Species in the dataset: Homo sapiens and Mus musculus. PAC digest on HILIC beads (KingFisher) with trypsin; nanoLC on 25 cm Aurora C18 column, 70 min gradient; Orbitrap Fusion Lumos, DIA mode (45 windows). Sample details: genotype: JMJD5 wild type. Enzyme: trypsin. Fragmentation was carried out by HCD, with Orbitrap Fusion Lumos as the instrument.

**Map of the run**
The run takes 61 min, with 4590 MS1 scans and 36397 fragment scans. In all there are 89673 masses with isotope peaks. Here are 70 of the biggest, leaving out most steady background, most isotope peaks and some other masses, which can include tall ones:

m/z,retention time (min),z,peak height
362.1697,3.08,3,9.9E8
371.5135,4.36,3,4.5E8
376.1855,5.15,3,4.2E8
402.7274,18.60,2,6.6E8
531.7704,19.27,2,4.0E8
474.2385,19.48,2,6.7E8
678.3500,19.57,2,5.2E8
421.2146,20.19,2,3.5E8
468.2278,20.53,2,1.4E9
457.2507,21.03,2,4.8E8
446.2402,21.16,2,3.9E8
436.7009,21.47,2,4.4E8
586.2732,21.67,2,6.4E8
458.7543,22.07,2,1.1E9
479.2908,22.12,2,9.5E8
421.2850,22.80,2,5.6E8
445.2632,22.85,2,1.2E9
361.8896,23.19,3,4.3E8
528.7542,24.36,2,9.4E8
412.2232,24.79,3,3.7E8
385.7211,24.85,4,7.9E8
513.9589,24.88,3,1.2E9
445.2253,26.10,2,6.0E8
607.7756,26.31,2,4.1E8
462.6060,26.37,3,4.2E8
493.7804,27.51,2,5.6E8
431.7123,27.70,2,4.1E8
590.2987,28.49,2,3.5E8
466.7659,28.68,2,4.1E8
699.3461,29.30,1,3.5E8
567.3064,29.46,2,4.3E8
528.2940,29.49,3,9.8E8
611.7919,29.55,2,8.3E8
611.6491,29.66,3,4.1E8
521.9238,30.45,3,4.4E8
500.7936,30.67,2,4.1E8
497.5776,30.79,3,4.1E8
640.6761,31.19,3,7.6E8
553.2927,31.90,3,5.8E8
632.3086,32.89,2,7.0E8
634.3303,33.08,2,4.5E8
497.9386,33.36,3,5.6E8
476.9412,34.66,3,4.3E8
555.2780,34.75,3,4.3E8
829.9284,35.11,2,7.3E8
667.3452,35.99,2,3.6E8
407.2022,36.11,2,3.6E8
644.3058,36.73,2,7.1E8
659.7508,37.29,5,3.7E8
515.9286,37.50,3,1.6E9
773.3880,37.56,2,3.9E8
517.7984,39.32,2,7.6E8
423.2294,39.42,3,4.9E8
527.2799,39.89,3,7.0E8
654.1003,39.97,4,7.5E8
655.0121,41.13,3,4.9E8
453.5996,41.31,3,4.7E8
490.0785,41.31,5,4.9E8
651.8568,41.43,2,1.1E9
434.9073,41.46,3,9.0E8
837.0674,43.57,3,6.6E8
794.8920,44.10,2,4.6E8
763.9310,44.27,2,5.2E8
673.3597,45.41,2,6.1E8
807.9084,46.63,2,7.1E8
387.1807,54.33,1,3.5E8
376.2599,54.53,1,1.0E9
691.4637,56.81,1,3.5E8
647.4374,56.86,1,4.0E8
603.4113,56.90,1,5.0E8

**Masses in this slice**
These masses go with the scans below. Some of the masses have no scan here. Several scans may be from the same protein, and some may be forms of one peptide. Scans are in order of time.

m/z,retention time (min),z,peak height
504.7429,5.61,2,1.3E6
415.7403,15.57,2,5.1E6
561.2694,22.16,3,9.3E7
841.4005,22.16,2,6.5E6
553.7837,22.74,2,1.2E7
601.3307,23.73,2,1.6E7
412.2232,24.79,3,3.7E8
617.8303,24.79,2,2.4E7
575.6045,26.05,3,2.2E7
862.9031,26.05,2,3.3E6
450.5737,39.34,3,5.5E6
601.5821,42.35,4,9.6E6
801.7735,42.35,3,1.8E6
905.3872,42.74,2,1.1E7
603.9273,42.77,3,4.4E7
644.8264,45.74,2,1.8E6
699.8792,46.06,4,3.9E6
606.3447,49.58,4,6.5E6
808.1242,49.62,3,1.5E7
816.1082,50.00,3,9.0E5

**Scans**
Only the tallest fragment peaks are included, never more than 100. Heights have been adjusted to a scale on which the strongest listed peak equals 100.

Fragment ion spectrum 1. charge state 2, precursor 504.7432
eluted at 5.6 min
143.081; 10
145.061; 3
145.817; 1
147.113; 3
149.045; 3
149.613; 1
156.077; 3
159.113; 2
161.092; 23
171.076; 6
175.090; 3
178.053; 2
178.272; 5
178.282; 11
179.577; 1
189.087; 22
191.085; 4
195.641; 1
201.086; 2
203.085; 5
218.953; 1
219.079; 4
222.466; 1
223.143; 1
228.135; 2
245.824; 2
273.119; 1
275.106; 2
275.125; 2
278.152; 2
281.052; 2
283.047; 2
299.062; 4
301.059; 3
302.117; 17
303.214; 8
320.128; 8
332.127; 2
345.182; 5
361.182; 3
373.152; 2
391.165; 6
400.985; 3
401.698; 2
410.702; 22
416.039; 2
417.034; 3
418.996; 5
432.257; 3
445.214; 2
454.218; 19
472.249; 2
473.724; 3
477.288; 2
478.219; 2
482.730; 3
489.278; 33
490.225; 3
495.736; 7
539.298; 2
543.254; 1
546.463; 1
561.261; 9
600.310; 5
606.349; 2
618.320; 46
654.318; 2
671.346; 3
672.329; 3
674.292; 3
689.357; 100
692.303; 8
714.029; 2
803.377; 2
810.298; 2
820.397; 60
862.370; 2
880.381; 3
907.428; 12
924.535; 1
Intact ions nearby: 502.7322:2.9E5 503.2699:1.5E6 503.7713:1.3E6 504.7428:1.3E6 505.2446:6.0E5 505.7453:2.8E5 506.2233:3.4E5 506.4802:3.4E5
Fragment assignments:
- 147.113: y1 +K
- 303.214: y2 +R
- 432.257: y3 +E
- 489.278: y4 +G
- 618.320: y5 +E
- 689.357: y6 +A
- 345.182: y6++
- 820.397: y7 +M
- 410.702: y7++
- 907.428: y8 +S
- 454.218: y8++
- 189.087: b2 +TS
- 320.128: b3 +M
- 391.165: b4 +A
- 862.370: b8
- 472.249: y4-NH3
- 600.310: y5-H2O
- 671.346: y6-H2O
- 672.329: y6-NH3
- 803.377: y7-NH3
- 401.698: y7-H2O++
- 445.214: y8-H2O++
- 171.076: b2-H2O
- 302.117: b3-H2O
- 373.152: b4-H2O
- 161.092: a2
- 495.736: prec-H2O++
- 175.090: internal MA-CO
- 191.085: internal SM-CO
- 201.086: internal AE
- 203.085: internal MA
- 219.079: internal SM
- 332.127: internal MAE
Candidate: TSMAEGERK
Confidence: almost certain
Source protein: DNA-directed RNA polymerases I and III subunit RPAC2 (POLR1D, P0DPB6)

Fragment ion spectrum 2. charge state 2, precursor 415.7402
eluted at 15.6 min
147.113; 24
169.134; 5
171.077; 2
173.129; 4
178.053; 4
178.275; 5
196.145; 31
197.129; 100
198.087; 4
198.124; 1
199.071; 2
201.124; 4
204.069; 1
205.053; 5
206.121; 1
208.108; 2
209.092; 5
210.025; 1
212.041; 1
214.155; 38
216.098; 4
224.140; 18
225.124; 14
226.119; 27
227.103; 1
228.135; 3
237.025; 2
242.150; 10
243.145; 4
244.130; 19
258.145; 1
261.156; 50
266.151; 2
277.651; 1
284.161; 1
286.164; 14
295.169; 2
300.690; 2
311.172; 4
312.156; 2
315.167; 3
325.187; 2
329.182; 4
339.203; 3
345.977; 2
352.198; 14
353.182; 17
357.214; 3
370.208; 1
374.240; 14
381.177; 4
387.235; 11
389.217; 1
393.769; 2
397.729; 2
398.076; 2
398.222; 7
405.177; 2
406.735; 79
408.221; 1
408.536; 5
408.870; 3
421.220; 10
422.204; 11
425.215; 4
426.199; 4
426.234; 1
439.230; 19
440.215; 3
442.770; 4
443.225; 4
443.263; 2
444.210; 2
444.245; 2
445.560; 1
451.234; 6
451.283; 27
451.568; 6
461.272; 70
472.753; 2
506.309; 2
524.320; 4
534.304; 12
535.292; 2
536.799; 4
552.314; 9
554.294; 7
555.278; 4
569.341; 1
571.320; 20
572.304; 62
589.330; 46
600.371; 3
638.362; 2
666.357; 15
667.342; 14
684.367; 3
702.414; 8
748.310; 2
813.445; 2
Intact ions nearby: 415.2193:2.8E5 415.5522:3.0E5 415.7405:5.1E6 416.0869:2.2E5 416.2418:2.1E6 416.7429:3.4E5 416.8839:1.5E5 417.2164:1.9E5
Fragment assignments:
- 147.113: y1 +K
- 261.156: y2 +N
- 374.240: y3 +L
- 461.272: y4 +S
- 589.330: y5 +Q
- 295.169: y5++
- 702.414: y6 +I
- 242.150: b2 +QI
- 370.208: b3 +Q
- 684.367: b6 +SLN
- 243.145: y2-H2O
- 244.130: y2-NH3
- 357.214: y3-NH3
- 443.263: y4-H2O
- 444.245: y4-NH3
- 571.320: y5-H2O
- 572.304: y5-NH3
- 286.164: y5-H2O++
- 224.140: b2-H2O
- 225.124: b2-NH3
- 352.198: b3-H2O
- 353.182: b3-NH3
- 439.230: b4-H2O
- 440.215: b4-NH3
- 552.314: b5-H2O
- 666.357: b6-H2O
- 667.342: b6-NH3
- 214.155: a2
- 406.735: prec-H2O++
- 173.129: internal SL-CO
- 198.087: internal QS-H2O
- 201.124: internal SL
- 216.098: internal QS
- 228.135: internal LN
- 311.172: internal IQS-H2O
- 315.167: internal SLN
- 329.182: internal IQS
- 443.225: internal QSLN
Candidate: QIQSLNK
Confidence: almost certain
Source protein: Mediator of RNA polymerase II transcription subunit 8 (MED8, Q96G25) (or a close relative)

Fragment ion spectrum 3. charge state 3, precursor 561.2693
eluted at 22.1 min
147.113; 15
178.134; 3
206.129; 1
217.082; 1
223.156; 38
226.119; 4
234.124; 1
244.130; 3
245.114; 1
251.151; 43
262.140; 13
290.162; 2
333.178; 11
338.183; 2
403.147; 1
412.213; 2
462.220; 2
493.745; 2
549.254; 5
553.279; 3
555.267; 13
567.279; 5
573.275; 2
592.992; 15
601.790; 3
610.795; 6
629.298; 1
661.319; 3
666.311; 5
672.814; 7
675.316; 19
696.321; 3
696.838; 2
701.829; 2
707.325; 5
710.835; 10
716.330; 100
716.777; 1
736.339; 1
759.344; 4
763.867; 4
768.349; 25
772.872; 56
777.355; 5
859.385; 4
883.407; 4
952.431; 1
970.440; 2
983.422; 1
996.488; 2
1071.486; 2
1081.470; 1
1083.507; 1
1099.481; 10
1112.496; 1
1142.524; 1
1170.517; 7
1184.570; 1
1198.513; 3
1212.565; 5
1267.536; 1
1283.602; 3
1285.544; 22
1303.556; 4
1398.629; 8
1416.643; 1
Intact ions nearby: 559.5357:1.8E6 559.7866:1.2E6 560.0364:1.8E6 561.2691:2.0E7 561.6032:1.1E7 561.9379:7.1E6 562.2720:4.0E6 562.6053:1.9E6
Fragment assignments:
- 147.113: y1 +K
- 262.140: y2 +D
- 333.178: y3 +A
- 462.220: y4 +E
- 549.254: y5 +S
- 696.321: y6 +F
- 859.385: y7 +Y
- 629.298: y10++ +QNR
- 672.814: y11++ +S
- 716.330: y12++ +S
- 772.872: y13++ +L
- 251.151: b2 +HL
- 338.183: b3 +S
- 553.279: b5 +SQ
- 412.213: b7++ +NR
- 493.745: b8++ +Y
- 567.279: b9++ +F
- 610.795: b10++ +S
- 675.316: b11++ +E
- 710.835: b12++ +A
- 768.349: b13++ +D
- 244.130: y2-H2O
- 245.114: y2-NH3
- 1112.496: y9-NH3
- 707.325: y12-H2O++
- 763.867: y13-H2O++
- 601.790: b10-H2O++
- 666.311: b11-H2O++
- 701.829: b12-H2O++
- 759.344: b13-H2O++
- 223.156: a2
- 555.267: prec-H2O+++
- 217.082: internal SE
- 403.147: internal SEAD
Candidate: HLSSQNRYFSEADK
Confidence: almost certain
Source protein: Inosine-5'-monophosphate dehydrogenase 2 (IMPDH2, P12268)

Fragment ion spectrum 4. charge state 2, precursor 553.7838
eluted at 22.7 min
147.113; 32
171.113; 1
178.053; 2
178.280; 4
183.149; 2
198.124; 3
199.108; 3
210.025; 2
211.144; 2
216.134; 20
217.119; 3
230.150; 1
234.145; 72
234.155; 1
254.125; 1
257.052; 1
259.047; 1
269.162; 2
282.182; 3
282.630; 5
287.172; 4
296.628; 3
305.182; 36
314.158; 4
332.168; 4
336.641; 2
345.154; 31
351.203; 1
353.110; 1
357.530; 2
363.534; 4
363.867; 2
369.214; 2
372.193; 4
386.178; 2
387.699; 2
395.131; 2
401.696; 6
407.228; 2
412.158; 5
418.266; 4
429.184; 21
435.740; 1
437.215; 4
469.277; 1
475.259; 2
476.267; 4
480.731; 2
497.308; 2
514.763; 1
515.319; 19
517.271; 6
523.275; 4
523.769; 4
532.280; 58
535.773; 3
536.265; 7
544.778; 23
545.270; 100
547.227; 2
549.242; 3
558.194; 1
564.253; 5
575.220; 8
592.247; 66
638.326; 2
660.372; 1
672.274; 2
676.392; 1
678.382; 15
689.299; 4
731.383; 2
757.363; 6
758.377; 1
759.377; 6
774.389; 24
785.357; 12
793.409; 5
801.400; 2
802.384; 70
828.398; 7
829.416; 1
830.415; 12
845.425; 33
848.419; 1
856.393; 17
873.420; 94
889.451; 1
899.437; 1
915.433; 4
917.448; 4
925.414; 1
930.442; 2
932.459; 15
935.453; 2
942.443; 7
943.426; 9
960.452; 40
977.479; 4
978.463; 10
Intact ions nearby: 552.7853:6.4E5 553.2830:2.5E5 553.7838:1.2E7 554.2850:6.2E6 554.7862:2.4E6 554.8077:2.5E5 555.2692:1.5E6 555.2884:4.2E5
Fragment assignments:
- 147.113: y1 +K
- 234.145: y2 +S
- 305.182: y3 +A
- 418.266: y4 +L
- 515.319: y5 +P
- 678.382: y6 +Y
- 793.409: y7 +D
- 475.259: y8++ +R
- 314.158: b2 +[+43.0058]-NR
- 429.184: b3 +D
- 592.247: b4 +Y
- 296.628: b4++
- 689.299: b5 +P
- 345.154: b5++
- 802.384: b6 +L
- 401.696: b6++
- 873.420: b7 +A
- 437.215: b7++
- 960.452: b8 +S
- 480.731: b8++
- 216.134: y2-H2O
- 217.119: y2-NH3
- 287.172: y3-H2O
- 497.308: y5-H2O
- 660.372: y6-H2O
- 412.158: b3-NH3
- 575.220: b4-NH3
- 672.274: b5-NH3
- 336.641: b5-NH3++
- 785.357: b6-NH3
- 856.393: b7-NH3
- 942.443: b8-H2O
- 943.426: b8-NH3
- 564.253: a4
- 774.389: a6
- 845.425: a7
- 932.459: a8
- 544.778: prec-H2O++
- 545.270: prec-NH3++
- 183.149: internal PL-CO
- 211.144: internal PL
- 282.182: internal PLA
- 369.214: internal PLAS
Candidate: [+43.0058]-NRDYPLASK
Confidence: highly likely
Source protein: Inosine-5'-monophosphate dehydrogenase 2 (IMPDH2, P12268) (or a close relative)

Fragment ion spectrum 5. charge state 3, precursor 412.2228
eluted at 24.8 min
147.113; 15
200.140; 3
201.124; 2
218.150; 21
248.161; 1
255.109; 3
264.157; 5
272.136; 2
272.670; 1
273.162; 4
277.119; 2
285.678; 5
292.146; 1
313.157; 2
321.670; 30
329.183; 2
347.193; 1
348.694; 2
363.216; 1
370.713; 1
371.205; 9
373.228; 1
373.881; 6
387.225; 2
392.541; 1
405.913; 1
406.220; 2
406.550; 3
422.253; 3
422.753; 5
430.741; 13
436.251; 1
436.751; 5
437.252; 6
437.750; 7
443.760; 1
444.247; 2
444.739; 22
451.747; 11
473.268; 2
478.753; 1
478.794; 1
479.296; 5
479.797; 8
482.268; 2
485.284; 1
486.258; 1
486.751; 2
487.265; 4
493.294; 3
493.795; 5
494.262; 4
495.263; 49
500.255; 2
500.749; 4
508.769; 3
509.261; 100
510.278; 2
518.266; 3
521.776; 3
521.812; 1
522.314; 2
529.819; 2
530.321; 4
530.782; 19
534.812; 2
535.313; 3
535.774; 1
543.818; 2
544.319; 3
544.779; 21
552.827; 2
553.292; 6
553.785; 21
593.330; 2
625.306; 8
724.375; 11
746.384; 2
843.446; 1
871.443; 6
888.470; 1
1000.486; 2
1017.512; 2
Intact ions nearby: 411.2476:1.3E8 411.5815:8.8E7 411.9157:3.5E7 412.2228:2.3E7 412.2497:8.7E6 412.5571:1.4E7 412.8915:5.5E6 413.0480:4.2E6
Fragment assignments:
- 147.113: y1 +K
- 218.150: y2 +A
- 347.193: y3 +E
- 494.262: y4 +F
- 593.330: y5 +V
- 482.268: y8++ +VRD
- 373.881: y9+++ +R
- 272.136: b2 +DR
- 371.205: b3 +V
- 264.157: b4++ +R
- 321.670: b5++ +D
- 888.470: b7 +VF
- 444.739: b7++
- 1017.512: b8 +E
- 509.261: b8++
- 544.779: b9++ +A
- 200.140: y2-H2O
- 201.124: y2-NH3
- 329.183: y3-H2O
- 255.109: b2-NH3
- 510.278: b4-NH3
- 625.306: b5-NH3
- 313.157: b5-NH3++
- 724.375: b6-NH3
- 871.443: b7-NH3
- 1000.486: b8-NH3
- 500.255: b8-H2O++
- 500.749: b8-NH3++
- 535.774: b9-H2O++
- 406.220: prec-H2O+++
- 406.550: prec-NH3+++
- 277.119: internal FE
Candidate: DRVRDVFEAK
Confidence: almost certain
Source protein: Inosine-5'-monophosphate dehydrogenase 2 (IMPDH2, P12268)

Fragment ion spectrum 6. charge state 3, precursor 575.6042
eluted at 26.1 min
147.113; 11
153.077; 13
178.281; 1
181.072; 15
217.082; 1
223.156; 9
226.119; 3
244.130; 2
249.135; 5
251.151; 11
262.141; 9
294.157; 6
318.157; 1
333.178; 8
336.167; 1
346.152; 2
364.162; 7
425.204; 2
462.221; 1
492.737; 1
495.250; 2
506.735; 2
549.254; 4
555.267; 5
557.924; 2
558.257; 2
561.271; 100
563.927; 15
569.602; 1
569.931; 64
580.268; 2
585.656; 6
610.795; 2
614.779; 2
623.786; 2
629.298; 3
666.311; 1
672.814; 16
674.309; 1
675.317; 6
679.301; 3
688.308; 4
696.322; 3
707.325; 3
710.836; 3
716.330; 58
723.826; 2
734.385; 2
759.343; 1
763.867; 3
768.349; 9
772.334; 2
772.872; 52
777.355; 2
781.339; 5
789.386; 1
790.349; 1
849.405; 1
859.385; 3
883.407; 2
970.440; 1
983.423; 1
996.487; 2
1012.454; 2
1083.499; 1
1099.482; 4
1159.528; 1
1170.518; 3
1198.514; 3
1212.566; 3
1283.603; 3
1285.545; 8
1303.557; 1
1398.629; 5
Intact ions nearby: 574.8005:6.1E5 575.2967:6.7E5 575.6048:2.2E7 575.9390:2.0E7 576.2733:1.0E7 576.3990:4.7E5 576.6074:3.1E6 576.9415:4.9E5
Against scan 3, the neutral mass is about 43.00 Da heavier. Shared peaks include scan 3's y4, y5, y6, y7, y10++, y11++, y12++ and y13++. Shifted by that mass: scan 3's b2 to 294.157.
Fragment assignments:
- 147.113: y1 +K
- 262.141: y2 +D
- 333.178: y3 +A
- 462.221: y4 +E
- 549.254: y5 +S
- 696.322: y6 +F
- 859.385: y7 +Y
- 629.298: y10++ +QNR
- 672.814: y11++ +S
- 716.330: y12++ +S
- 772.872: y13++ +L
- 181.072: b1 +[+43.0058]-H
- 294.157: b2 +L
- 244.130: y2-H2O
- 679.301: y6-NH3
- 707.325: y12-H2O++
- 763.867: y13-H2O++
- 849.405: b7-NH3
- 425.204: b7-NH3++
- 1012.454: b8-NH3
- 506.735: b8-NH3++
- 1159.528: b9-NH3
- 580.268: b9-NH3++
- 623.786: b10-NH3++
- 688.308: b11-NH3++
- 723.826: b12-NH3++
- 781.339: b13-NH3++
- 153.077: a1
- 569.602: prec-H2O+++
- 569.931: prec-NH3+++
- 217.082: internal SE
Candidate: [+43.0058]-HLSSQNRYFSEADK
Confidence: highly likely
Source protein: Inosine-5'-monophosphate dehydrogenase 2 (IMPDH2, P12268)

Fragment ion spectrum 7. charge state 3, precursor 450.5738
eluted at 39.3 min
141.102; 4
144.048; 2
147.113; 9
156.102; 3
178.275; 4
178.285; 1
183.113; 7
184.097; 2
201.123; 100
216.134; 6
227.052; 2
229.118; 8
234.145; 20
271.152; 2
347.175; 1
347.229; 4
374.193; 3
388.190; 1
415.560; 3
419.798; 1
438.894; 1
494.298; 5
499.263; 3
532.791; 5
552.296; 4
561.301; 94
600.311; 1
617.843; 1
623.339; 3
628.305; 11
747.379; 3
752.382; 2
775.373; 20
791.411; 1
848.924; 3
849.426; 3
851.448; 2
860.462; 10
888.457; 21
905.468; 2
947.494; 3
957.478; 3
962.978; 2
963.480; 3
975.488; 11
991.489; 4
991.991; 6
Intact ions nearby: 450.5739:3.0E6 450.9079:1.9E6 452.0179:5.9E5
Fragment assignments:
- 147.113: y1 +K
- 234.145: y2 +S
- 347.229: y3 +L
- 494.298: y4 +F
- 623.339: y5 +E
- 752.382: y6 +E
- 851.448: y7 +V
- 532.791: y9++ +GR
- 561.301: y10++ +G
- 617.843: y11++ +L
- 229.118: b2 +DL
- 499.263: b5 +GGR
- 216.134: y2-H2O
- 552.296: y10-H2O++
- 201.123: a2
- 271.152: internal GGR
Candidate: DLGGRVEEFLSK
Confidence: almost certain
Source protein: Protein DBF4 homolog A (DBF4, Q9UBU7)

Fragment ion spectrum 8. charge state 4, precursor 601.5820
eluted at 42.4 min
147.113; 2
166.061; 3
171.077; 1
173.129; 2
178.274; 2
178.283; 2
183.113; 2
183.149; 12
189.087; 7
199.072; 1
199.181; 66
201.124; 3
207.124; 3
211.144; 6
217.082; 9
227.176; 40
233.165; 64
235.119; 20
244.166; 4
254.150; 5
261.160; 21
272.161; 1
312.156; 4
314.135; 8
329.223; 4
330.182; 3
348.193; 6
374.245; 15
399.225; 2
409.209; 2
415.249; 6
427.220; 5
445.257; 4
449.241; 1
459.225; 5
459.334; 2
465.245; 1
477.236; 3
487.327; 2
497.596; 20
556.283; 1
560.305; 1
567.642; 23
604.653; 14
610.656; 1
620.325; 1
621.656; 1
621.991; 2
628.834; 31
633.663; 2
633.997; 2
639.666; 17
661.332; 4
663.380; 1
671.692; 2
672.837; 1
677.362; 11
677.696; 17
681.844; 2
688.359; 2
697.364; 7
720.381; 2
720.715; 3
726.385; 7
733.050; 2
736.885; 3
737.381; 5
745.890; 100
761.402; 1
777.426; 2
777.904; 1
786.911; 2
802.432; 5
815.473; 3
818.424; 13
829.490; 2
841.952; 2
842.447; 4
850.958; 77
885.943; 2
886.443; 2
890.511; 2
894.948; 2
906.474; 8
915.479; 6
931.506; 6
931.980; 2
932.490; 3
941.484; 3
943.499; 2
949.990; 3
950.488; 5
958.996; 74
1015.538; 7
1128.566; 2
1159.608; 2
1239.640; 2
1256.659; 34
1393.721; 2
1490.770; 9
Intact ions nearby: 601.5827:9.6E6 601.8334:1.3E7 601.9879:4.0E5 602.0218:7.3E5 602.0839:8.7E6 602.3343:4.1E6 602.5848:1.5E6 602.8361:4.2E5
Fragment assignments:
- 147.113: y1 +K
- 560.305: y5
- 829.490: y7 +LR
- 415.249: y7++
- 1159.608: y10 +SNE
- 1256.659: y11 +P
- 628.834: y11++
- 1393.721: y12 +H
- 697.364: y12++
- 465.245: y12+++
- 1490.770: y13 +P
- 745.890: y13++
- 497.596: y13+++
- 802.432: y14++ +I
- 850.958: y15++ +P
- 567.642: y15+++
- 915.479: y16++ +E
- 610.656: y16+++
- 958.996: y17++ +S
- 639.666: y17+++
- 1015.538: y18++ +I
- 677.362: y18+++
- 726.385: y19+++ +F
- 227.176: b2 +LL
- 374.245: b3 +F
- 487.327: b4 +I
- 1239.640: y11-NH3
- 620.325: y11-NH3++
- 688.359: y12-H2O++
- 736.885: y13-H2O++
- 737.381: y13-NH3++
- 841.952: y15-H2O++
- 842.447: y15-NH3++
- 906.474: y16-H2O++
- 949.990: y17-H2O++
- 950.488: y17-NH3++
- 199.181: a2
- 459.334: a4
- 173.129: internal IS-CO
- 183.113: internal IS-H2O
- 183.149: internal PI-CO
- 189.087: internal SE-CO
- 199.072: internal SE-H2O
- 201.124: internal IS
- 207.124: internal PH-CO
- 211.144: internal PI
- 217.082: internal SE
- 233.165: internal LF-CO
- 235.119: internal PH
- 261.160: internal LF
- 314.135: internal SEP
- 330.182: internal FIS-H2O
- 348.193: internal FIS
- 427.220: internal ISEP
- 445.257: internal PIPH
- 477.236: internal FISE
- 677.696: y18+++ iso1
Candidate: LLFISEPIPHPSNELRGLNEK
Confidence: almost certain
Source protein: Protein DBF4 homolog A (DBF4, Q9UBU7)

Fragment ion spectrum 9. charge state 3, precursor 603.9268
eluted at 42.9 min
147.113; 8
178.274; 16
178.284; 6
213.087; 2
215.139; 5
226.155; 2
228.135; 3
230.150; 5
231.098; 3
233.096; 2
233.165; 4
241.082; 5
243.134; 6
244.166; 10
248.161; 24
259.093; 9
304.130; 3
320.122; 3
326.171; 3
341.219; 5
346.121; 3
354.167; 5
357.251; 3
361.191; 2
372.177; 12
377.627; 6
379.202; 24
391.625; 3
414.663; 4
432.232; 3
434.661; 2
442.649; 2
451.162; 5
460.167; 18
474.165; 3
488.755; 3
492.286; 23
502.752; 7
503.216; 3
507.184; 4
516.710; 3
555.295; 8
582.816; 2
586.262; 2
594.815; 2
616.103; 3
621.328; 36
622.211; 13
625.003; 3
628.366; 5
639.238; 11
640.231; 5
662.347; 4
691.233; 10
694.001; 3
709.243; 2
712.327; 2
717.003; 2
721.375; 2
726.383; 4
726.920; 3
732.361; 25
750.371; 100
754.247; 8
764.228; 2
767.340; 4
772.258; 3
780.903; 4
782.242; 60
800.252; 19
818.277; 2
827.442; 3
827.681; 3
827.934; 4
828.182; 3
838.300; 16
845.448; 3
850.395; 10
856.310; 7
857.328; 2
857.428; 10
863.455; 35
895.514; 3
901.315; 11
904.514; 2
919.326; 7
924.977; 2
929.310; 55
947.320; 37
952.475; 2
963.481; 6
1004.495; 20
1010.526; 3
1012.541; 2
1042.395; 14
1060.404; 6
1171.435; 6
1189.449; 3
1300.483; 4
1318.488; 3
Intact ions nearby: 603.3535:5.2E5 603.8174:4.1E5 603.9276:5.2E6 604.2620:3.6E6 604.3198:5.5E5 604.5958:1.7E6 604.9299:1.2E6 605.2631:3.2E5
Fragment assignments:
- 147.113: y1 +K
- 248.161: y2 +T
- 379.202: y3 +M
- 492.286: y4 +I
- 621.328: y5 +E
- 750.371: y6 +E
- 863.455: y7 +L
- 432.232: y7++
- 1010.526: y8 +F
- 259.093: b2 +EE
- 800.252: b6
- 947.320: b7 +F
- 474.165: b7++
- 1060.404: b8 +L
- 1189.449: b9 +E
- 1318.488: b10 +E
- 230.150: y2-H2O
- 361.191: y3-H2O
- 732.361: y6-H2O
- 845.448: y7-H2O
- 767.340: y12-H2O++
- 241.082: b2-H2O
- 507.184: b4-H2O
- 622.211: b5-H2O
- 782.242: b6-H2O
- 391.625: b6-H2O++
- 929.310: b7-H2O
- 1042.395: b8-H2O
- 1171.435: b9-H2O
- 1300.483: b10-H2O
- 231.098: a2
- 772.258: a6
- 919.326: a7
- 215.139: internal LE-CO
- 233.096: internal MT
- 243.134: internal LE
- 354.167: internal LEE-H2O
- 372.177: internal LEE
- 503.216: internal EEIM
Candidate: EEEHDC[+57.0215]FLEEIMTK
Confidence: almost certain
Source protein: Inosine-5'-monophosphate dehydrogenase 2 (IMPDH2, P12268)

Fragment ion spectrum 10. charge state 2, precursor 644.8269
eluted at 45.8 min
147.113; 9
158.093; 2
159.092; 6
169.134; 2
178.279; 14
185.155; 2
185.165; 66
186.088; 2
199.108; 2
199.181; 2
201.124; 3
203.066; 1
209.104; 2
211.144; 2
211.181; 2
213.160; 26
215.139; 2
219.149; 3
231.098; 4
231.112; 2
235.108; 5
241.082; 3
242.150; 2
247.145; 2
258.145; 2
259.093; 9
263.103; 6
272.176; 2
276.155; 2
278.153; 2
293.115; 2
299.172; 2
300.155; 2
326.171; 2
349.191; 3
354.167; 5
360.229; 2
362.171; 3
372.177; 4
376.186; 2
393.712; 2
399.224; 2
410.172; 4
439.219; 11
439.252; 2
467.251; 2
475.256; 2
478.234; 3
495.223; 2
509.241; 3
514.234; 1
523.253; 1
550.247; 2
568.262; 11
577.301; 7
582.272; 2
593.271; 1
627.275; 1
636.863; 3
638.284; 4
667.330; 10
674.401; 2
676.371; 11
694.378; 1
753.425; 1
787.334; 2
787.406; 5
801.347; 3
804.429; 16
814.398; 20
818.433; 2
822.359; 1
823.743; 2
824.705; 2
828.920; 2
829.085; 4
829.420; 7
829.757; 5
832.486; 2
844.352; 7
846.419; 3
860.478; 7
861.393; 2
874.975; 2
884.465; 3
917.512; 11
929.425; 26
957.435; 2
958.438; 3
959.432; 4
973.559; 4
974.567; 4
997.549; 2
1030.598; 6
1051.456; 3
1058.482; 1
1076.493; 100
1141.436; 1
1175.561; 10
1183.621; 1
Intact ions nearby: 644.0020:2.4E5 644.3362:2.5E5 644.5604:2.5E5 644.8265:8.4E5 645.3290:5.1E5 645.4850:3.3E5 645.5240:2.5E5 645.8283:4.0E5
Fragment assignments:
- 147.113: y1 +K
- 276.155: y2 +E
- 439.219: y3 +Y
- 568.262: y4 +E
- 667.330: y5 +V
- 814.398: y6 +F
- 929.425: y7 +D
- 1076.493: y8 +F
- 1175.561: y9 +V
- 213.160: b2 +LV
- 360.229: b3 +F
- 475.256: b4 +D
- 258.145: y2-H2O
- 550.247: y4-H2O
- 1058.482: y8-H2O
- 185.165: a2
- 219.149: internal VF-CO
- 235.108: internal FD-CO
- 247.145: internal VF
- 263.103: internal FD
- 293.115: internal EY
- 362.171: internal VFD
- 376.186: internal FVE
- 410.172: internal FDF
- 509.241: internal VFDF
Candidate: LVFDFVEYEK
Confidence: almost certain
Source protein: Protein DBF4 homolog A (DBF4, Q9UBU7)
Probably mixed in: EELLQVVEAMK, 2+, precursor 644.84. Ions: b2 259.093, y2 278.153, y3 349.191, b3 372.177, y4 478.234, y5 577.301, y6 676.371, y7 804.429, y8 917.512, y9 1030.598

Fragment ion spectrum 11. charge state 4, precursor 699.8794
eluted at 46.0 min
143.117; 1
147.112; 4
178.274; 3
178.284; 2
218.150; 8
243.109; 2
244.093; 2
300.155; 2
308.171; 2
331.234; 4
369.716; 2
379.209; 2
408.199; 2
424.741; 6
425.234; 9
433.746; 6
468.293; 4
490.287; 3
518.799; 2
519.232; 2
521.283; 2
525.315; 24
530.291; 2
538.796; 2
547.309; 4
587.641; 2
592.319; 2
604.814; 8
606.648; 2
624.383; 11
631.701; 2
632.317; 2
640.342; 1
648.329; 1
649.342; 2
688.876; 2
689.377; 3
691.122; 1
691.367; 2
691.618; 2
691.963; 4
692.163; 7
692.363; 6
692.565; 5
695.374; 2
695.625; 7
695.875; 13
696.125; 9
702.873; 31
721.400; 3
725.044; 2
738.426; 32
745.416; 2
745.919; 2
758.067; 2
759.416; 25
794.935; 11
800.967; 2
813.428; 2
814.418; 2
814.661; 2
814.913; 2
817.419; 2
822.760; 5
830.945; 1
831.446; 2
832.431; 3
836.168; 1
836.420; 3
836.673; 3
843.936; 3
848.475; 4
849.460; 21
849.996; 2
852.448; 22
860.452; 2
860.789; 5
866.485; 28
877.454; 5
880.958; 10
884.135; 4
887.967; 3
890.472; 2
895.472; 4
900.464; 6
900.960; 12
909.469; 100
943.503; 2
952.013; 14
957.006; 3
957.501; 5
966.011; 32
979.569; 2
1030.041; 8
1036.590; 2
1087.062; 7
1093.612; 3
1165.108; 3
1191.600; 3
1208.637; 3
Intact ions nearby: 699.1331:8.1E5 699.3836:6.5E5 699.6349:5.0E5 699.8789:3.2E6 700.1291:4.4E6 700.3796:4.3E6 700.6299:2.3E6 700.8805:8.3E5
Fragment assignments:
- 147.112: y1 +K
- 218.150: y2 +A
- 331.234: y3 +I
- 468.293: y4 +H
- 525.315: y5 +G
- 624.383: y6 +V
- 738.426: y7 +N
- 369.716: y7++
- 866.485: y8 +Q
- 433.746: y8++
- 979.569: y9 +I
- 490.287: y9++
- 1036.590: y10 +G
- 518.799: y10++
- 1093.612: y11 +G
- 547.309: y11++
- 640.342: y13++ +AD
- 604.814: b10++
- 702.873: b12++ +PV
- 759.416: b13++ +I
- 794.935: b14++ +A
- 530.291: b14+++
- 852.448: b15++ +D
- 880.958: b16++ +G
- 587.641: b16+++
- 909.469: b17++ +G
- 606.648: b17+++
- 966.011: b18++ +I
- 1030.041: b19++ +Q
- 1087.062: b20++ +N
- 725.044: b20+++
- 758.067: b21+++ +V
- 1165.108: b22++ +G
- 822.760: b23+++ +H
- 860.452: b24+++ +I
- 884.135: b25+++ +A
- 721.400: y7-NH3
- 849.460: y8-NH3
- 425.234: y8-NH3++
- 538.796: y11-NH3++
- 1191.600: b10-NH3
- 843.936: b15-NH3++
- 900.464: b17-H2O++
- 900.960: b17-NH3++
- 957.006: b18-H2O++
- 957.501: b18-NH3++
- 695.374: prec-H2O++++
- 695.625: prec-NH3++++
- 243.109: internal QN
- 244.093: internal ADG
- 300.155: internal IAD
- 308.171: internal GHI
- 379.209: internal GHIA
- 408.199: internal NVGH
- 695.875: prec-NH3++++ iso1
- 696.125: prec-NH3++++ iso2
- 860.789: b24+++ iso1
Candidate: [+43.0058]-VSEYARRFGVPVIADGGIQNVGHIAK
Confidence: more likely than not
Source protein: Inosine-5'-monophosphate dehydrogenase 2 (IMPDH2, P12268), if the peptide is right

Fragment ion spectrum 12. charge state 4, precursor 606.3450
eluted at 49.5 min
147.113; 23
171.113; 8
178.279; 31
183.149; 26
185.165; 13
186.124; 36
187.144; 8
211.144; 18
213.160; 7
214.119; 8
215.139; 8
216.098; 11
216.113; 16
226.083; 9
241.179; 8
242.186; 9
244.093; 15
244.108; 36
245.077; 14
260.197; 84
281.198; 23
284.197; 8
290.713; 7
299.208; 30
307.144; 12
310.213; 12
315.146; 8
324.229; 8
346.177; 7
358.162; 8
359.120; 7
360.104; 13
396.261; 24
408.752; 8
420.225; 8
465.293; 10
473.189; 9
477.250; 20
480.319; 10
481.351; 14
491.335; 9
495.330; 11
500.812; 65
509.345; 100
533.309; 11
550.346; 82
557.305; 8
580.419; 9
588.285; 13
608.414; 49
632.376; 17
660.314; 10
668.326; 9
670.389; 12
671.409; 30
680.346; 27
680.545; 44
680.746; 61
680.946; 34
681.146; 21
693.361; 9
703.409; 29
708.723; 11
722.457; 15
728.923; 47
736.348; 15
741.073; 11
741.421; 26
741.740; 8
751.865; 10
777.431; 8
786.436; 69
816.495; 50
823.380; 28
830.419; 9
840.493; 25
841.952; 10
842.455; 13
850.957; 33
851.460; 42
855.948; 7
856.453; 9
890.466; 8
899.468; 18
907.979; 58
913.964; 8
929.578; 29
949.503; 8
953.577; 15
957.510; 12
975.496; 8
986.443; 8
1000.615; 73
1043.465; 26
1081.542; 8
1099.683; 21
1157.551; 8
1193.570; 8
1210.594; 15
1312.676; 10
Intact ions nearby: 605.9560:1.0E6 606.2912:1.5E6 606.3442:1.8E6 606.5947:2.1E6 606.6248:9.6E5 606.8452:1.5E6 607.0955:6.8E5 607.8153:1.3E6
Fragment assignments:
- 147.113: y1 +K
- 260.197: y2 +L
- 632.376: y5 +RTD
- 703.409: y6 +A
- 816.495: y7 +I
- 408.752: y7++
- 929.578: y8 +I
- 465.293: y8++
- 1000.615: y9 +A
- 500.812: y9++
- 1099.683: y10 +V
- 550.346: y10++
- 671.409: y12++ +EL
- 728.923: y13++ +D
- 786.436: y14++ +D
- 850.957: y15++ +E
- 907.979: y16++ +N
- 957.510: y17++ +V
- 708.723: y19+++ +PI
- 186.124: b2 +GK
- 299.208: b3 +L
- 396.261: b4 +P
- 509.345: b5 +I
- 608.414: b6 +V
- 722.457: b7 +N
- 1210.594: b11
- 242.186: y2-H2O
- 777.431: y14-H2O++
- 841.952: y15-H2O++
- 899.468: y16-NH3++
- 281.198: b3-H2O
- 491.335: b5-H2O
- 949.503: b9-NH3
- 1193.570: b11-NH3
- 481.351: a5
- 580.419: a6
- 171.113: internal VA
- 183.149: internal LP-CO
- 185.165: internal IV-CO
- 211.144: internal LP
- 213.160: internal IV
- 214.119: internal VN
- 216.098: internal NE-CO
- 226.083: internal NE-H2O
- 244.093: internal NE
- 245.077: internal ED
- 284.197: internal LVA
- 310.213: internal PIV
- 324.229: internal LPI
- 358.162: internal DEL
- 359.120: internal NED
- 360.104: internal EDD
- 473.189: internal DDEL
- 668.326: internal PIVNED
- 842.455: y15-H2O++ iso1
- 851.460: y15++ iso1
Candidate: GKLPIVNEDDELVAIIARTDLK
Confidence: almost certain
Source protein: Inosine-5'-monophosphate dehydrogenase 2 (IMPDH2, P12268)

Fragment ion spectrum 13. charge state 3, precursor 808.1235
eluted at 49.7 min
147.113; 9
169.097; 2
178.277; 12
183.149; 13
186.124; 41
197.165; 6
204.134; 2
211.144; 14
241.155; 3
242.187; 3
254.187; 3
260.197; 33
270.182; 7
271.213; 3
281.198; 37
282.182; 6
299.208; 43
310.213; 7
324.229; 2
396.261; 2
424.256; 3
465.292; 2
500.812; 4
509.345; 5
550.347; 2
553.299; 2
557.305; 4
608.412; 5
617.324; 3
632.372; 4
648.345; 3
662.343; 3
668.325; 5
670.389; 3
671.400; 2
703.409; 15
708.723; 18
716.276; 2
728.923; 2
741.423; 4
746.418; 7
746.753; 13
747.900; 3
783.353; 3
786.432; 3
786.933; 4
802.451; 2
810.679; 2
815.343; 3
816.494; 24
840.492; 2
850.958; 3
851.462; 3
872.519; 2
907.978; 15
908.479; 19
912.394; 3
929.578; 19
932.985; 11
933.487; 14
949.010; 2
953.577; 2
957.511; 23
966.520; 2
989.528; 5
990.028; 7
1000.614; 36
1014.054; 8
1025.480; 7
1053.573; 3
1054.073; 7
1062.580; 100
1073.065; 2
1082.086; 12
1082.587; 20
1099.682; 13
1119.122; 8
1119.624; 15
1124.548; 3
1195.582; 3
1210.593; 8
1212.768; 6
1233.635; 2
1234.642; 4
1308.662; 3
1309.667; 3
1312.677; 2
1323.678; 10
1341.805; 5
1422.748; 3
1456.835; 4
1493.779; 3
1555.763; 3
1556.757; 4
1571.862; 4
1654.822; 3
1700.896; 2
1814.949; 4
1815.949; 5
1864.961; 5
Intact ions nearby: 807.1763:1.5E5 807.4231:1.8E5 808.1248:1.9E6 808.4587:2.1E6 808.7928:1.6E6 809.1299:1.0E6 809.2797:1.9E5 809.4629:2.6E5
The same neutral mass as scan 12, at another charge and at about the same time. Shared peaks include that scan's y10, y10++, y13++, y14++, y15++, y16++, y17++ and y19+++.
Fragment assignments:
- 147.113: y1 +K
- 260.197: y2 +L
- 632.372: y5 +RTD
- 703.409: y6 +A
- 816.494: y7 +I
- 929.578: y8 +I
- 465.292: y8++
- 1000.614: y9 +A
- 500.812: y9++
- 1099.682: y10 +V
- 550.347: y10++
- 1212.768: y11 +L
- 1341.805: y12 +E
- 1456.835: y13 +D
- 728.923: y13++
- 1571.862: y14 +D
- 786.432: y14++
- 1700.896: y15 +E
- 850.958: y15++
- 1814.949: y16 +N
- 907.978: y16++
- 957.511: y17++ +V
- 1014.054: y18++ +I
- 1062.580: y19++ +P
- 708.723: y19+++
- 1119.122: y20++ +L
- 746.418: y20+++
- 186.124: b2 +GK
- 299.208: b3 +L
- 396.261: b4 +P
- 509.345: b5 +I
- 608.412: b6 +V
- 966.520: b9 +NED
- 1210.593: b11 +DE
- 1323.678: b12 +L
- 662.343: b12++
- 1422.748: b13 +V
- 1493.779: b14 +A
- 1082.086: b20++
- 242.187: y2-H2O
- 1053.573: y19-H2O++
- 1054.073: y19-NH3++
- 169.097: b2-NH3
- 281.198: b3-H2O
- 282.182: b3-NH3
- 271.213: a3
- 802.451: prec-NH3+++
- 183.149: internal LP-CO
- 211.144: internal LP
- 310.213: internal PIV
- 324.229: internal LPI
- 424.256: internal PIVN
- 553.299: internal PIVNE
- 668.325: internal PIVNED
- 746.753: y20+++ iso1
- 786.933: y14++ iso1
- 851.462: y15++ iso1
- 908.479: y16++ iso1
- 1082.587: b20++ iso1
- 1119.624: y20++ iso1
- 1815.949: y16 iso1
Candidate: GKLPIVNEDDELVAIIARTDLK
Confidence: almost certain
Source protein: Inosine-5'-monophosphate dehydrogenase 2 (IMPDH2, P12268)

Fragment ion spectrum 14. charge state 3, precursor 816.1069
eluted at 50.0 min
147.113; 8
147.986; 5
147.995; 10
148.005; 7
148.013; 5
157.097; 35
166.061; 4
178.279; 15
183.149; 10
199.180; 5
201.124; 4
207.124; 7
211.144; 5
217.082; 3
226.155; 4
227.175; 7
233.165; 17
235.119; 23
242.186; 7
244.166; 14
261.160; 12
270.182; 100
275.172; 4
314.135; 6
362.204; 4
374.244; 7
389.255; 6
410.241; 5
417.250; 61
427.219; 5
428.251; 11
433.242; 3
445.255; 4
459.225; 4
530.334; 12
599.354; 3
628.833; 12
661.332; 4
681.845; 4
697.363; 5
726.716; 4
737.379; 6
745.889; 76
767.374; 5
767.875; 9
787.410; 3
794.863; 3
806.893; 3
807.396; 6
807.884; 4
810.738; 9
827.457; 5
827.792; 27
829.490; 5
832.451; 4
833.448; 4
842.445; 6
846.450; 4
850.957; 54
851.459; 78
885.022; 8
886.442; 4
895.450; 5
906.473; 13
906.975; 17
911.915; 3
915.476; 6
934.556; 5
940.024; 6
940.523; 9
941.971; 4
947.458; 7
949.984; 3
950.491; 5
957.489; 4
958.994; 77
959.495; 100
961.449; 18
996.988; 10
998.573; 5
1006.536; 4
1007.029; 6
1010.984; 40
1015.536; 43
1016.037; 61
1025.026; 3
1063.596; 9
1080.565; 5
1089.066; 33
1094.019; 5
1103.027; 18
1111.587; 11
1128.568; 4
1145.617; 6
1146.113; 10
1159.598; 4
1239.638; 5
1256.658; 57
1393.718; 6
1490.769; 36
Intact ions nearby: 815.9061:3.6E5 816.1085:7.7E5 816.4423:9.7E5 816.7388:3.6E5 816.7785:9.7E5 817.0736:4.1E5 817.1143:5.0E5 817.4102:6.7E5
Relative to scan 8, this peptide measures about 43.00 Da heavier. The peaks in common include scan 8's y12, y12++, y13, y13++, y15++, y16++, y17++ and y18++. Shifted by that mass: that scan's b2 to 270.182, b3 to 417.250, b4 to 530.334.
Fragment assignments:
- 147.113: y1 +K
- 829.490: y7
- 1159.598: y10 +SNE
- 1256.658: y11 +P
- 628.833: y11++
- 1393.718: y12 +H
- 697.363: y12++
- 1490.769: y13 +P
- 745.889: y13++
- 850.957: y15++ +PI
- 915.476: y16++ +E
- 958.994: y17++ +S
- 1015.536: y18++ +I
- 1089.066: y19++ +F
- 1145.617: y20++ +L
- 157.097: b1 +[+43.0058]-L
- 270.182: b2 +L
- 417.250: b3 +F
- 530.334: b4 +I
- 940.523: y8-H2O
- 1239.638: y11-NH3
- 737.379: y13-NH3++
- 842.445: y15-NH3++
- 906.473: y16-H2O++
- 949.984: y17-H2O++
- 1006.536: y18-H2O++
- 1007.029: y18-NH3++
- 1080.565: y19-NH3++
- 599.354: b5-H2O
- 242.186: a2
- 389.255: a3
- 183.149: internal PI-CO
- 201.124: internal IS
- 207.124: internal PH-CO
- 211.144: internal PI
- 217.082: internal SE
- 233.165: internal LF-CO
- 235.119: internal PH
- 261.160: internal LF
- 314.135: internal SEP
- 374.244: internal LFI
- 427.219: internal ISEP
- 445.255: internal PIPH
- 851.459: y15++ iso1
- 906.975: y16-H2O++ iso1
- 950.491: y17-H2O++ iso1
- 959.495: y17++ iso1
- 1016.037: y18++ iso1
- 1146.113: y20++ iso1
Candidate: [+43.0058]-LLFISEPIPHPSNELRGLNEK
Confidence: highly likely
Source protein: Protein DBF4 homolog A (DBF4, Q9UBU7)

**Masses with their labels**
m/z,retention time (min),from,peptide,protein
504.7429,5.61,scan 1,TSMAEGERK,POLR1D
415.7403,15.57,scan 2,QIQSLNK,MED8 (or a close relative)
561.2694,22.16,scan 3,HLSSQNRYFSEADK,IMPDH2
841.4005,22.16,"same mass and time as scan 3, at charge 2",HLSSQNRYFSEADK,IMPDH2
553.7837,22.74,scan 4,[+43.0058]-NRDYPLASK,IMPDH2 (or a close relative)
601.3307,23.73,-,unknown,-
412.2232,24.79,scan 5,DRVRDVFEAK,IMPDH2
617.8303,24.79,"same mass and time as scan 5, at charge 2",DRVRDVFEAK,IMPDH2
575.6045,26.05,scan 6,[+43.0058]-HLSSQNRYFSEADK,IMPDH2
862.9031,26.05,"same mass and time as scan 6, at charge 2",[+43.0058]-HLSSQNRYFSEADK,IMPDH2
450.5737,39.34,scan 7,DLGGRVEEFLSK,DBF4
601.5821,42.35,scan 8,LLFISEPIPHPSNELRGLNEK,DBF4
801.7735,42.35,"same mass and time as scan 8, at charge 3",LLFISEPIPHPSNELRGLNEK,DBF4
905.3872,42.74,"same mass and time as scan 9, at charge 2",EEEHDC[+57.0215]FLEEIMTK,IMPDH2
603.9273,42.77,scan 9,EEEHDC[+57.0215]FLEEIMTK,IMPDH2
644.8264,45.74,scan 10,LVFDFVEYEK,DBF4
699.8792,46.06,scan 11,[+43.0058]-VSEYARRFGVPVIADGGIQNVGHIAK (uncertain),"IMPDH2, if the peptide is right"
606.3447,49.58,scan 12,GKLPIVNEDDELVAIIARTDLK,IMPDH2
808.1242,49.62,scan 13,GKLPIVNEDDELVAIIARTDLK,IMPDH2
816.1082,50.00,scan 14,[+43.0058]-LLFISEPIPHPSNELRGLNEK,DBF4

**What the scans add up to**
- Scans 3, 4, 5, 6, 9, 12 and 13: 5 peptides of Inosine-5'-monophosphate dehydrogenase 2 (IMPDH2, P12268). These scans cover residues 125-134, 168-181, 207-228, 230-238 and 423-436 of its 514 residues. 1 of the peptides could also come from a close relative. Scan 11 may belong here too.
- Scans 7, 8, 10 and 14: 3 peptides of Protein DBF4 homolog A (DBF4, Q9UBU7). These scans cover residues 70-81, 334-343 and 409-429 of its 674 residues.